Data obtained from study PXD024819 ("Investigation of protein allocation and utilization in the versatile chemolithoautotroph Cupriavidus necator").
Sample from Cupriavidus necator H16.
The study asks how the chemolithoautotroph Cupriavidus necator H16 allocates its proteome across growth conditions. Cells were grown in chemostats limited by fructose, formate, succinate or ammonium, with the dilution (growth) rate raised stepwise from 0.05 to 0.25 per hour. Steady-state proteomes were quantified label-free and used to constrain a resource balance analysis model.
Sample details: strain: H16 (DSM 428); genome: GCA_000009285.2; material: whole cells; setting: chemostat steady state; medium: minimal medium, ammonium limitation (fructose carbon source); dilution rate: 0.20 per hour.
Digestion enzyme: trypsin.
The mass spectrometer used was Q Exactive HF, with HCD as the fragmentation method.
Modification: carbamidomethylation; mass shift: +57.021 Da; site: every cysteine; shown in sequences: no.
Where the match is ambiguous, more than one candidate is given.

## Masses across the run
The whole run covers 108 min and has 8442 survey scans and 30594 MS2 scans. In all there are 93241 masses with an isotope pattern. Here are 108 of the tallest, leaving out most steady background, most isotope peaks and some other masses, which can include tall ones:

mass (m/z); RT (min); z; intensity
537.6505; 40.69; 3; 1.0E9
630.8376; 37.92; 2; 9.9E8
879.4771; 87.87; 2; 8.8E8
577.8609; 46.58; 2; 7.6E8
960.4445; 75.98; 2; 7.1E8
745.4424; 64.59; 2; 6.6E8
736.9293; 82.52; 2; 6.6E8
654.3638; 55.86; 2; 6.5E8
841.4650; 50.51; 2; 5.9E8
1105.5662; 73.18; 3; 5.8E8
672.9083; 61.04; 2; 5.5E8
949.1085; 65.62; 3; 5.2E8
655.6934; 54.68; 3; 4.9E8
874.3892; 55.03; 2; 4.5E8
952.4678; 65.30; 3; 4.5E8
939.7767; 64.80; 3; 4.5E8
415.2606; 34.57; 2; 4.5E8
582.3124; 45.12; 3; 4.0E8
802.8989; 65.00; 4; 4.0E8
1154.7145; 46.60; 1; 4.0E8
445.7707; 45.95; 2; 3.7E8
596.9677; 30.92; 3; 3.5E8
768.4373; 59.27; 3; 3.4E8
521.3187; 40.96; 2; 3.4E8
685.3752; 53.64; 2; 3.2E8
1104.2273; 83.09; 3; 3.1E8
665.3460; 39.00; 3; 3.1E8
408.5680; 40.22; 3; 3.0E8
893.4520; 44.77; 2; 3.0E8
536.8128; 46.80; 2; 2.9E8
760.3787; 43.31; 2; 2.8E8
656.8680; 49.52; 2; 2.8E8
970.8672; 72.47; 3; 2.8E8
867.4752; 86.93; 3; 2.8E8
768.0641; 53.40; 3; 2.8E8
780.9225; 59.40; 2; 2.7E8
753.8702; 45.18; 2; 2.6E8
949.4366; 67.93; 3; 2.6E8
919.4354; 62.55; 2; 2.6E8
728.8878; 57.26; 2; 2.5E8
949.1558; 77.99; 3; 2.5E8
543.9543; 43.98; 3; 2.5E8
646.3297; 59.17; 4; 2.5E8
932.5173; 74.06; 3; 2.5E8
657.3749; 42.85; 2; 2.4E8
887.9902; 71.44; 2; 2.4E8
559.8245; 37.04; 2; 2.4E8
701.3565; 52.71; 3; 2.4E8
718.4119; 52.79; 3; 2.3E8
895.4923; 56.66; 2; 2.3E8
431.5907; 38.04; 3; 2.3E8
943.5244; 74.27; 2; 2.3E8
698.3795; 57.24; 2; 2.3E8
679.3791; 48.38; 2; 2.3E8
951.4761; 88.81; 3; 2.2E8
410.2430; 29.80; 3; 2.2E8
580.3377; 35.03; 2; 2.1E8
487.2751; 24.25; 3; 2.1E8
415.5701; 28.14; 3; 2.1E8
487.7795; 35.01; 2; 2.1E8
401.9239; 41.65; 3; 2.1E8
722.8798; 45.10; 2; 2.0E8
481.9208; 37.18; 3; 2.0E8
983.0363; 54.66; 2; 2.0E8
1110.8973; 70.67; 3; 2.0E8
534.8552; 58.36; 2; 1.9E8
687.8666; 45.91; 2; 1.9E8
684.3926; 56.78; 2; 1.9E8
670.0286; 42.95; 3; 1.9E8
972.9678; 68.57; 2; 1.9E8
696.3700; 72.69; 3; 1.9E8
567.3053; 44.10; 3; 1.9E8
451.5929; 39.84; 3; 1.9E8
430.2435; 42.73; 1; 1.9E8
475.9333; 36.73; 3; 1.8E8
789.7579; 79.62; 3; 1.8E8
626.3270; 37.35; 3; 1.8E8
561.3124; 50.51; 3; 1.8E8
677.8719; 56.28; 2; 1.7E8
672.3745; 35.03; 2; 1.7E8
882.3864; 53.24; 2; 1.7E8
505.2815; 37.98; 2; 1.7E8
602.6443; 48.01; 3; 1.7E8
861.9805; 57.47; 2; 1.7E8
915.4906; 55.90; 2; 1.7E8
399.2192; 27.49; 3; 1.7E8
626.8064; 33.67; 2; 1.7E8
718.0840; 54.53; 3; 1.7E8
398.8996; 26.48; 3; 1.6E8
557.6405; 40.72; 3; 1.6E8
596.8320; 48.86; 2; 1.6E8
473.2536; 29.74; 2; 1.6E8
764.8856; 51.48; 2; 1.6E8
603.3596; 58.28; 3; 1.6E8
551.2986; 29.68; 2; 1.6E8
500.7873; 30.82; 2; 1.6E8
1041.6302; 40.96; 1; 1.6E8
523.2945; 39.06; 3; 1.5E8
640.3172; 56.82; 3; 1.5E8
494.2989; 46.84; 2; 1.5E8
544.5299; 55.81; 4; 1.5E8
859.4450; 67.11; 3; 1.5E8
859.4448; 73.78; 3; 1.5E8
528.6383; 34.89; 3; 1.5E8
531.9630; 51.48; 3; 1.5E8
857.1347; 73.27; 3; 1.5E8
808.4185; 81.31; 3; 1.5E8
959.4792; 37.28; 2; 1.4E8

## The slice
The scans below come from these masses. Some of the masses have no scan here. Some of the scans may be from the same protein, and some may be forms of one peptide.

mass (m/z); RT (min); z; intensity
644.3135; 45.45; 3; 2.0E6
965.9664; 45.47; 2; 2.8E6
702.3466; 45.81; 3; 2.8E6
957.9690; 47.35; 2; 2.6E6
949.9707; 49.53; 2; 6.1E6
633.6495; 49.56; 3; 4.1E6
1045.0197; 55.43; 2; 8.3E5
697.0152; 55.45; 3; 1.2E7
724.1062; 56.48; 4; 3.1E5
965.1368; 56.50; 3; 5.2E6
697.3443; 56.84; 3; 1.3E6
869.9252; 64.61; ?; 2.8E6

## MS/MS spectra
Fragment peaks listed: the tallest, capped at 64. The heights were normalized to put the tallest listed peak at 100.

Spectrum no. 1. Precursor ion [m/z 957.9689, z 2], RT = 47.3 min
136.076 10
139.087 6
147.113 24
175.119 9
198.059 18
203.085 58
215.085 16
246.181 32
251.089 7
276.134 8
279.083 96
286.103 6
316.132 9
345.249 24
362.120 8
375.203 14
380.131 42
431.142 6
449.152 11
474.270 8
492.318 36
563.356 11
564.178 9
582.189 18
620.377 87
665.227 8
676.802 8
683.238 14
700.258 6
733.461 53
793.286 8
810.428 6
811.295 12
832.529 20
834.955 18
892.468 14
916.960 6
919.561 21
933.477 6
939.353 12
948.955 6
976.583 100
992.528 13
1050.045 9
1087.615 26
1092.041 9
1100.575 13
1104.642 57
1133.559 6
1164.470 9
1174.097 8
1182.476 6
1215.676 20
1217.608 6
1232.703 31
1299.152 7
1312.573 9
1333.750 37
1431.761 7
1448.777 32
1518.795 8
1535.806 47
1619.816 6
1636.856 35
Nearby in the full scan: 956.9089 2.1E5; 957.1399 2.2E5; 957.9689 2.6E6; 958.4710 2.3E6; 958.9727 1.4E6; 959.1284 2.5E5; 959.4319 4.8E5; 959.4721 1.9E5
Annotated peaks: 147.113 [y1 +K], 246.181 [y2 +V], 345.249 [y3 +V], 492.318 [y4 +F], 563.356 [y5 +A], 620.377 [y6 +G], 733.461 [y7 +I], 832.529 [y8 +V], 919.561 [y9 +S], 976.583 [y10 +G], 1104.642 [y11 +Q], 1232.703 [y12 +Q], 1333.750 [y13 +T], 1448.777 [y14 +D], 1535.806 [y15 +S], 1636.856 [y16 +T], 279.083 [b2 +M[+15.9949]M], 380.131 [b3 +T], 582.189 [b5 +SD], 683.238 [b6 +T], 811.295 [b7 +Q], 939.353 [b8 +Q], 1182.476 [b11 +GSV], 1087.615 [y11-NH3], 1215.676 [y12-NH3], 1431.761 [y14-NH3], 1619.816 [y16-NH3], 215.085 [b2-CH4SO], 316.132 [b3-CH4SO], 362.120 [b3-H2O], 449.152 [b4-H2O], 564.178 [b5-H2O], 665.227 [b6-H2O], 793.286 [b7-H2O], 1164.470 [b11-H2O], 251.089 [a2], 948.955 [parent-H2O 2+], 276.134 [internal-GAF], 375.203 [internal-GAFV]
Best match: M[+15.9949]MTSDTQQGSVIGAFVVK (likely, 65%); else MM[+15.9949]TSDTQQGSVIGAFVVK (unlikely, 30%)
Source protein: ABC-type transporter, periplasmic component: HAAT family (H16_A3630, Q0K5N4)

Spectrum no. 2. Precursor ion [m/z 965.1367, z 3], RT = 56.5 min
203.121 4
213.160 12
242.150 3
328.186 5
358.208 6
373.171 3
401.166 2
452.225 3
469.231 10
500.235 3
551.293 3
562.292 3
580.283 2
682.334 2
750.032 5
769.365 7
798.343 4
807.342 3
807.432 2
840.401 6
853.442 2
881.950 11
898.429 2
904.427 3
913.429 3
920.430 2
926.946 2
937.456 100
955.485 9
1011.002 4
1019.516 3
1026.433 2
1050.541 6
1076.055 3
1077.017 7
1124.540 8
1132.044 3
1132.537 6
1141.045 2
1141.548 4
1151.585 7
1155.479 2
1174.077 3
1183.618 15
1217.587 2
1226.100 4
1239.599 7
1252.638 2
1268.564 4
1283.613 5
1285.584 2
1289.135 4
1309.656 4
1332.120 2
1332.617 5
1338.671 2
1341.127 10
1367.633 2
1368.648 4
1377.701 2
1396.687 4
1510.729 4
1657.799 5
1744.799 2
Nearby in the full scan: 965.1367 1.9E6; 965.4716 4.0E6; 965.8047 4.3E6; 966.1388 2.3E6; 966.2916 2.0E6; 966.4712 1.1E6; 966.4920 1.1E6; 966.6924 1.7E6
Annotated peaks: 452.225 [y3 +YNR], 551.293 [y4 +V], 682.334 [y5 +M], 769.365 [y6 +S], 840.401 [y7 +A], 937.456 [y8 +P], 469.231 [y8 2+], 1050.541 [y9 +I], 1151.585 [y10 +T], 1252.638 [y11 +T], 1309.656 [y12 +G], 1396.687 [y13 +S], 1510.729 [y14 +N], 1657.799 [y15 +F], 1077.017 [y20 2+], 1141.045 [y21 2+ +Q], 1226.100 [y23 2+ +GI], 1283.613 [y24 2+ +N[+0.9840]], 1341.127 [y25 2+ +D], 213.160 [b2 +LV], 328.186 [b3 +D], 500.235 [b5 +N[+0.9840]G], 920.430 [y8-NH3], 1132.044 [y21-H2O 2+], 1132.537 [y21-NH3 2+], 1217.587 [y23-NH3 2+], 1332.120 [y25-H2O 2+], 1332.617 [y25-NH3 2+], 913.429 [b18-H2O 2+], 242.150 [internal-IQ], 401.166 [internal-DN[+0.9840]GI], 1141.548 [y21 2+ 13C]
Best match: LVDN[+0.9840]GIQGMLGHFNSGTTIPASMVYNR (confident, 99%)
Source protein: ABC-type transporter, periplasmic component: HAAT family (H16_A3630, Q0K5N4)

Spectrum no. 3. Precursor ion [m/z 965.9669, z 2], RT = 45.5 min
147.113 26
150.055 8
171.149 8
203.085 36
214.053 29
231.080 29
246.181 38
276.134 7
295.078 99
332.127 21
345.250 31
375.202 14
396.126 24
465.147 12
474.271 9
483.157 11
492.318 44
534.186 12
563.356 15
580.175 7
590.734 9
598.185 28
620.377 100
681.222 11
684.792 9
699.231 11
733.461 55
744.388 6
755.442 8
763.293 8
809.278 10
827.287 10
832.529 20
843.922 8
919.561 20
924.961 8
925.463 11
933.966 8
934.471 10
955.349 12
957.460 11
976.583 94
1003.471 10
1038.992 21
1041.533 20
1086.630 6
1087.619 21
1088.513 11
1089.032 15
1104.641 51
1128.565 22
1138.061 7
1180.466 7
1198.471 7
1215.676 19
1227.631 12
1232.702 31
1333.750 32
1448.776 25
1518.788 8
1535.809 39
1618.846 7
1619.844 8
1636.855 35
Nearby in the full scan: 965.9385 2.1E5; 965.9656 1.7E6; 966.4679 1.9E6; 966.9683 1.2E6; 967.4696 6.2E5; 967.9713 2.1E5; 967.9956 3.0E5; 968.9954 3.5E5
Annotated peaks: 147.113 [y1 +K], 246.181 [y2 +V], 345.250 [y3 +V], 492.318 [y4 +F], 563.356 [y5 +A], 620.377 [y6 +G], 733.461 [y7 +I], 832.529 [y8 +V], 919.561 [y9 +S], 976.583 [y10 +G], 1104.641 [y11 +Q], 1232.702 [y12 +Q], 1333.750 [y13 +T], 1448.776 [y14 +D], 1535.809 [y15 +S], 1636.855 [y16 +T], 295.078 [b2 +M[+15.9949]M[+15.9949]], 396.126 [b3 +T], 483.157 [b4 +S], 598.185 [b5 +D], 699.231 [b6 +T], 827.287 [b7 +Q], 955.349 [b8 +Q], 1198.471 [b11 +GSV], 1086.630 [y11-H2O], 1087.619 [y11-NH3], 1215.676 [y12-NH3], 1518.788 [y15-NH3], 1618.846 [y16-H2O], 231.080 [b2-CH4SO], 332.127 [b3-CH4SO], 465.147 [b4-H2O], 534.186 [b5-CH4SO], 580.175 [b5-H2O], 681.222 [b6-H2O], 763.293 [b7-CH4SO], 809.278 [b7-H2O], 1180.466 [b11-H2O], 933.966 [parent-CH4SO 2+], 957.460 [parent-NH3 2+], 276.134 [internal-GAF], 375.202 [internal-GAFV], 934.471 [parent-CH4SO 2+ 13C], 1619.844 [y16-H2O 13C]
Best match: M[+15.9949]M[+15.9949]TSDTQQGSVIGAFVVK (confident, 99%)
Source protein: ABC-type transporter, periplasmic component: HAAT family (H16_A3630, Q0K5N4)

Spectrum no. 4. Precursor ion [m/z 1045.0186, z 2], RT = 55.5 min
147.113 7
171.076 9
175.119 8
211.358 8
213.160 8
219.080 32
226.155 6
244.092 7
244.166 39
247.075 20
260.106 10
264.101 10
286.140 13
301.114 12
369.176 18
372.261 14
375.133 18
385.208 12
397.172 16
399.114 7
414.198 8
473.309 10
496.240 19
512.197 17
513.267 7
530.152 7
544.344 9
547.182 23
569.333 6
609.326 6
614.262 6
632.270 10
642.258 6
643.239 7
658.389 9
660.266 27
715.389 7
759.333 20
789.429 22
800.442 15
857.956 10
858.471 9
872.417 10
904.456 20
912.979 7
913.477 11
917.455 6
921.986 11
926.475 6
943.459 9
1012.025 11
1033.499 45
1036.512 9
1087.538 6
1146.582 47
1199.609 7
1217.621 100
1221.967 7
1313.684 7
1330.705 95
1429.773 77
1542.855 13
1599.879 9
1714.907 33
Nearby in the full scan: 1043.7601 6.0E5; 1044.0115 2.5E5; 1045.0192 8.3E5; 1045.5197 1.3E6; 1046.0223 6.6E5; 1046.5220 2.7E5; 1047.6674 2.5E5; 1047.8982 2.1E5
Annotated peaks: 147.113 [y1 +K], 244.166 [y2 +P], 372.261 [y3 +K], 473.309 [y4 +T], 544.344 [y5 +A], 658.389 [y6 +N], 789.429 [y7 +M], 904.456 [y8 +D], 1033.499 [y9 +E], 1146.582 [y10 +I], 1217.621 [y11 +A], 1330.705 [y12 +L], 1429.773 [y13 +V], 715.389 [y13 2+], 1542.855 [y14 +I], 1599.879 [y15 +G], 800.442 [y15 2+], 1714.907 [y16 +N[+0.9840]], 857.956 [y16 2+], 921.986 [y17 2+ +Q], 247.075 [b2 +DM], 375.133 [b3 +Q], 547.182 [b5 +N[+0.9840]G], 660.266 [b6 +I], 759.333 [b7 +V], 872.417 [b8 +L], 943.459 [b9 +A], 226.155 [y2-H2O], 1199.609 [y11-H2O], 1313.684 [y12-NH3], 912.979 [y17-H2O 2+], 913.477 [y17-NH3 2+], 530.152 [b5-NH3], 642.258 [b6-H2O], 643.239 [b6-NH3], 219.080 [a2], 632.270 [a6], 1036.512 [parent-NH3 2+], 213.160 [internal-IV], 244.092 [internal-QN[+0.9840]], 260.106 [internal-MQ], 286.140 [internal-N[+0.9840]GI], 301.114 [internal-QN[+0.9840]G], 385.208 [internal-N[+0.9840]GIV], 414.198 [internal-QN[+0.9840]GI]
Best match: DMQN[+0.9840]GIVLAIEDMNATKPK (confident, 99%)
Source protein: ABC-type transporter, periplasmic component: HAAT family (H16_A3630, Q0K5N4)

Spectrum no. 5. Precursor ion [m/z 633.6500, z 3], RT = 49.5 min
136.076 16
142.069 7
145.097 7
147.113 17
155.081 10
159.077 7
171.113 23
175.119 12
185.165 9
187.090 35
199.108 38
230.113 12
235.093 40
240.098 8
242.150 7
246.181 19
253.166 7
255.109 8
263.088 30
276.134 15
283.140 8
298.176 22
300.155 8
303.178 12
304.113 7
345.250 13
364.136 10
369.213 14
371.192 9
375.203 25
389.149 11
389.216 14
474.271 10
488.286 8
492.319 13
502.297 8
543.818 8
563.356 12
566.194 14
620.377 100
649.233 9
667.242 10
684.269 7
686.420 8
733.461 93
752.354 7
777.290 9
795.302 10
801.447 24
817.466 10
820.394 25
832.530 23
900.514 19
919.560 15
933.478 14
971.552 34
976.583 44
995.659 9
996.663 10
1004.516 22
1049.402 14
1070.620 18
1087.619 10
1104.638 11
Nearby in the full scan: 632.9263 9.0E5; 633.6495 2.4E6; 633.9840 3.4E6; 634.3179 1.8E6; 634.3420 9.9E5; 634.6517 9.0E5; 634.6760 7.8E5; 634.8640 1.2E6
Compared with scan 3, this peptide measures about 31.99 Da lighter. The peaks in common include that scan's y4, y5, y6, y7, y8, y9, y10 and y11. Shifted by that mass: scan 3's b2 to 263.088, b3 to 364.136, b5 to 566.194, b6 to 667.242, b7 to 795.302.
Annotated peaks: 147.113 [y1 +K], 246.181 [y2 +V], 345.250 [y3 +V], 492.319 [y4 +F], 563.356 [y5 +A], 620.377 [y6 +G], 733.461 [y7 +I], 832.530 [y8 +V], 919.560 [y9 +S], 976.583 [y10 +G], 1104.638 [y11 +Q], 263.088 [b2 +MM], 364.136 [b3 +T], 566.194 [b5 +SD], 667.242 [b6 +T], 795.302 [b7 +Q], 1087.619 [y11-NH3], 543.818 [y11-H2O 2+], 649.233 [b6-H2O], 777.290 [b7-H2O], 1049.402 [b10-H2O], 235.093 [a2], 171.113 [internal-IG], 230.113 [internal-TQ], 242.150 [internal-IGA], 276.134 [internal-GAF], 304.113 [internal-TSD], 375.203 [internal-GAFV], 389.216 [internal-IGAF]
Best match: MMTSDTQQGSVIGAFVVK (confident, 99%)
Source protein: ABC-type transporter, periplasmic component: HAAT family (H16_A3630, Q0K5N4)

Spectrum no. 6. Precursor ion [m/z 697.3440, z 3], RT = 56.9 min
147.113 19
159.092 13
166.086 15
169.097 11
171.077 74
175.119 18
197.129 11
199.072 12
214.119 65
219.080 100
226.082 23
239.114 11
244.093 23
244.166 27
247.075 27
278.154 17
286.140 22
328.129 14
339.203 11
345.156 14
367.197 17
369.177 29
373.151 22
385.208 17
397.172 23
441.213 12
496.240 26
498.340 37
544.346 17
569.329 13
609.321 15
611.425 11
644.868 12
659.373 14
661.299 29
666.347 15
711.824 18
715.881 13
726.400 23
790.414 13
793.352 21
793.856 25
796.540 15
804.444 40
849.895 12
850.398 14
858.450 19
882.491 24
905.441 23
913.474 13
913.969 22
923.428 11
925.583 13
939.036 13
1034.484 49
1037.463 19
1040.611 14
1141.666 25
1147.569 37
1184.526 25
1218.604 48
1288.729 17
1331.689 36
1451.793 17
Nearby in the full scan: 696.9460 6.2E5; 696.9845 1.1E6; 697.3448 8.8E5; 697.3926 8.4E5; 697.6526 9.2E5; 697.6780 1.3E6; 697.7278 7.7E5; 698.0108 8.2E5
Against scan 4, this peptide measures about 0.99 Da heavier. Shared peaks include scan 4's b2, y1, y2 and y5. Moved by the same mass: scan 4's y6 to 659.373, y7 to 790.414, y8 to 905.441, y9 to 1034.484, y10 to 1147.569.
Annotated peaks: 147.113 [y1 +K], 244.166 [y2 +P], 544.346 [y5 +ATK], 659.373 [y6 +N[+0.9840]], 790.414 [y7 +M], 905.441 [y8 +D], 1034.484 [y9 +E], 1147.569 [y10 +I], 1218.604 [y11 +A], 1331.689 [y12 +L], 666.347 [y12 2+], 715.881 [y13 2+ +V], 858.450 [y16 2+ +N[+0.9840]GI], 247.075 [b2 +DM], 913.474 [y17-H2O 2+], 913.969 [y17-NH3 2+], 219.080 [a2], 286.140 [internal-N[+0.9840]GI], 385.208 [internal-N[+0.9840]GIV]
Best match: DMQN[+0.9840]GIVLAIEDMN[+0.9840]ATKPK (probable, 95%)
Source protein: ABC-type transporter, periplasmic component: HAAT family (H16_A3630, Q0K5N4)

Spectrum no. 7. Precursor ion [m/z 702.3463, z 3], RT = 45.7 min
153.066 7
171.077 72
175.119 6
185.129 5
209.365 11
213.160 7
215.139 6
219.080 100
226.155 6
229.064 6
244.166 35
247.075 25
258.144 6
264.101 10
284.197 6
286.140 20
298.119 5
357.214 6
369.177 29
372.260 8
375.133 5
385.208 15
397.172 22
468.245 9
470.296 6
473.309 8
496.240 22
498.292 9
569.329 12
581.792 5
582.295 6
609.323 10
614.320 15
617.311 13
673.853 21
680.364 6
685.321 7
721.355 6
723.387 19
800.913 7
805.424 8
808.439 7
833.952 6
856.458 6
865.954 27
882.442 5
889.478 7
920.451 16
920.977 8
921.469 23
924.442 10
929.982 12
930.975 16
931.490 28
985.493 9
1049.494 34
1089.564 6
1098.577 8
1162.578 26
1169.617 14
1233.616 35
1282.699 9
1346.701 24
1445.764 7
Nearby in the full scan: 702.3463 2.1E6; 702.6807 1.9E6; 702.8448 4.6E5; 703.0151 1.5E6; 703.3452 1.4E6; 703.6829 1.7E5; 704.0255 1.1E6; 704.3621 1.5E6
Relative to scan 6, this peptide measures about 15.01 Da heavier. Shared peaks include scan 6's b2 and y2. Shifted by that mass: that scan's y7 to 805.424, y8 to 920.451, y9 to 1049.494, y10 to 1162.578, y11 to 1233.616.
Annotated peaks: 244.166 [y2 +PK], 372.260 [y3 +K], 473.309 [y4 +T], 805.424 [y7 +M[+15.9949]NA], 920.451 [y8 +D], 1049.494 [y9 +E], 1162.578 [y10 +I], 581.792 [y10 2+], 1233.616 [y11 +A], 617.311 [y11 2+], 1346.701 [y12 +L], 673.853 [y12 2+], 1445.764 [y13 +V], 723.387 [y13 2+], 808.439 [y15 2+ +GI], 865.954 [y16 2+ +N[+0.9840]], 929.982 [y17 2+ +Q], 247.075 [b2 +DM], 375.133 [b3 +Q], 226.155 [y2-H2O], 856.458 [y8-CH4SO], 985.493 [y9-CH4SO], 1098.577 [y10-CH4SO], 1169.617 [y11-CH4SO], 1282.699 [y12-CH4SO], 833.952 [y16-CH4SO 2+], 920.977 [y17-H2O 2+], 921.469 [y17-NH3 2+], 229.064 [b2-H2O], 219.080 [a2], 185.129 [internal-LA], 213.160 [internal-IV], 284.197 [internal-VLA], 286.140 [internal-N[+0.9840]GI], 385.208 [internal-N[+0.9840]GIV], 582.295 [y10 2+ 13C]
Best match: DMQN[+0.9840]GIVLAIEDM[+15.9949]NATKPK (probable, 90%)
Source protein: ABC-type transporter, periplasmic component: HAAT family (H16_A3630, Q0K5N4)

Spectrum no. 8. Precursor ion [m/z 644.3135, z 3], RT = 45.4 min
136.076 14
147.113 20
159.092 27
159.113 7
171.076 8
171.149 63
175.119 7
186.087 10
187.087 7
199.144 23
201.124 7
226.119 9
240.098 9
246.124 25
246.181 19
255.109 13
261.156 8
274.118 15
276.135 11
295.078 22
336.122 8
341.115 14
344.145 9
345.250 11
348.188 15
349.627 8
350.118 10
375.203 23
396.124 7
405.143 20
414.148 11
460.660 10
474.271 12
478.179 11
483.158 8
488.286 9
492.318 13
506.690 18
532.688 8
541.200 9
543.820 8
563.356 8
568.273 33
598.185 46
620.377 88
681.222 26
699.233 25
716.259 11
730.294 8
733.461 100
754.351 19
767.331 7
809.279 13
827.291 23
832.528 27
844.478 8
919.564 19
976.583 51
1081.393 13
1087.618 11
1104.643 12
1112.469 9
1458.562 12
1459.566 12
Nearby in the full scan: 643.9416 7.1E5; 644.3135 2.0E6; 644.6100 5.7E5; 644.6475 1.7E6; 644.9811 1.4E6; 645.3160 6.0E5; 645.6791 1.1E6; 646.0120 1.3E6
Same neutral mass as scan 3, at another charge and at about the same time. The peaks in common include that scan's y4, y5, y6, y7, y8, y9, y10 and y11.
Annotated peaks: 147.113 [y1 +K], 246.181 [y2 +V], 345.250 [y3 +V], 492.318 [y4 +F], 563.356 [y5 +A], 620.377 [y6 +G], 733.461 [y7 +I], 832.528 [y8 +V], 919.564 [y9 +S], 976.583 [y10 +G], 1104.643 [y11 +Q], 295.078 [b2 +M[+15.9949]M[+15.9949]], 396.124 [b3 +T], 483.158 [b4 +S], 598.185 [b5 +D], 699.233 [b6 +T], 827.291 [b7 +Q], 1087.618 [y11-NH3], 543.820 [y11-H2O 2+], 681.222 [b6-H2O], 809.279 [b7-H2O], 1081.393 [b10-H2O], 171.149 [internal-VV-CO], 186.087 [internal-QG], 199.144 [internal-VV], 276.135 [internal-GAF], 336.122 [internal-M[+15.9949]TS], 375.203 [internal-GAFV]
Best match: M[+15.9949]M[+15.9949]TSDTQQGSVIGAFVVK (confident, 99%)
Source protein: ABC-type transporter, periplasmic component: HAAT family (H16_A3630, Q0K5N4)

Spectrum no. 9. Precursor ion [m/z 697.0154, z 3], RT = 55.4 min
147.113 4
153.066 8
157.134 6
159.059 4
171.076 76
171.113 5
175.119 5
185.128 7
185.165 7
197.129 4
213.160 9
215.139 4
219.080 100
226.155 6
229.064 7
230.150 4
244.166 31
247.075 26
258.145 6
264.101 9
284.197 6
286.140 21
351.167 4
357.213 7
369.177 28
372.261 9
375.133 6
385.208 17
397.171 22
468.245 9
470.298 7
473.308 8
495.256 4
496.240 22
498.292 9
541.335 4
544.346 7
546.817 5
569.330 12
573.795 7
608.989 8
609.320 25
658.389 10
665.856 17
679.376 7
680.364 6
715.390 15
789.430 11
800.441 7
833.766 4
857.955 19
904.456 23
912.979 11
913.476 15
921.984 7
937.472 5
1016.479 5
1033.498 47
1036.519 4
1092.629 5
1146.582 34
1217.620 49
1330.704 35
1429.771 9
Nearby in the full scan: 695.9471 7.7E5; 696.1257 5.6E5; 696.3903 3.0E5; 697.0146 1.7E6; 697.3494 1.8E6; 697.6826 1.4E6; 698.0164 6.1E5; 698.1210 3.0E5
The same neutral mass as scan 4, at another charge and at about the same time. The peaks in common include that scan's y10, y11, y12, y13, y13 2+, y15 2+, y16 2+ and y17 2+.
Annotated peaks: 147.113 [y1 +K], 244.166 [y2 +P], 372.261 [y3 +K], 473.308 [y4 +T], 544.346 [y5 +A], 658.389 [y6 +N], 789.430 [y7 +M], 904.456 [y8 +D], 1033.498 [y9 +E], 1146.582 [y10 +I], 573.795 [y10 2+], 1217.620 [y11 +A], 609.320 [y11 2+], 1330.704 [y12 +L], 665.856 [y12 2+], 1429.771 [y13 +V], 715.390 [y13 2+], 800.441 [y15 2+ +GI], 857.955 [y16 2+ +N[+0.9840]], 921.984 [y17 2+ +Q], 247.075 [b2 +DM], 375.133 [b3 +Q], 226.155 [y2-H2O], 1016.479 [y9-NH3], 912.979 [y17-H2O 2+], 913.476 [y17-NH3 2+], 229.064 [b2-H2O], 219.080 [a2], 157.134 [internal-LA-CO], 171.113 [internal-GI], 185.128 [internal-LA], 185.165 [internal-IV-CO], 213.160 [internal-IV], 230.150 [internal-TK], 284.197 [internal-VLA], 286.140 [internal-N[+0.9840]GI], 385.208 [internal-N[+0.9840]GIV]
Best match: DMQN[+0.9840]GIVLAIEDMNATKPK (confident, 99%)
Source protein: ABC-type transporter, periplasmic component: HAAT family (H16_A3630, Q0K5N4)

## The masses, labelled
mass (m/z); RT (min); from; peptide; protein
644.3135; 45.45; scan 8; M[+15.9949]M[+15.9949]TSDTQQGSVIGAFVVK; ABC-type transporter, periplasmic component: HAAT family (Q0K5N4)
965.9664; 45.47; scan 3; M[+15.9949]M[+15.9949]TSDTQQGSVIGAFVVK; ABC-type transporter, periplasmic component: HAAT family (Q0K5N4)
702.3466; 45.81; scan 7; DMQN[+0.9840]GIVLAIEDM[+15.9949]NATKPK; ABC-type transporter, periplasmic component: HAAT family (Q0K5N4)
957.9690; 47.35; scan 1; M[+15.9949]MTSDTQQGSVIGAFVVK (site uncertain); ABC-type transporter, periplasmic component: HAAT family (Q0K5N4)
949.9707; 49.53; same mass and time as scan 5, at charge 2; MMTSDTQQGSVIGAFVVK; ABC-type transporter, periplasmic component: HAAT family (Q0K5N4)
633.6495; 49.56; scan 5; MMTSDTQQGSVIGAFVVK; ABC-type transporter, periplasmic component: HAAT family (Q0K5N4)
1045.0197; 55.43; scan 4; DMQN[+0.9840]GIVLAIEDMNATKPK; ABC-type transporter, periplasmic component: HAAT family (Q0K5N4)
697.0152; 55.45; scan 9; DMQN[+0.9840]GIVLAIEDMNATKPK; ABC-type transporter, periplasmic component: HAAT family (Q0K5N4)
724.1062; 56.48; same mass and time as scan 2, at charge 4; LVDN[+0.9840]GIQGMLGHFNSGTTIPASMVYNR; ABC-type transporter, periplasmic component: HAAT family (Q0K5N4)
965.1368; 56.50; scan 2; LVDN[+0.9840]GIQGMLGHFNSGTTIPASMVYNR; ABC-type transporter, periplasmic component: HAAT family (Q0K5N4)
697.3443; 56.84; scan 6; DMQN[+0.9840]GIVLAIEDMN[+0.9840]ATKPK; ABC-type transporter, periplasmic component: HAAT family (Q0K5N4)
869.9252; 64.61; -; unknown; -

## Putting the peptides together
- Scans 1, 2, 3, 4, 5, 6, 7, 8 and 9: 3 peptides of ABC-type transporter, periplasmic component: HAAT family (H16_A3630, Q0K5N4). These scans cover residues 50-68, 97-123 and 148-165 of its 383 residues.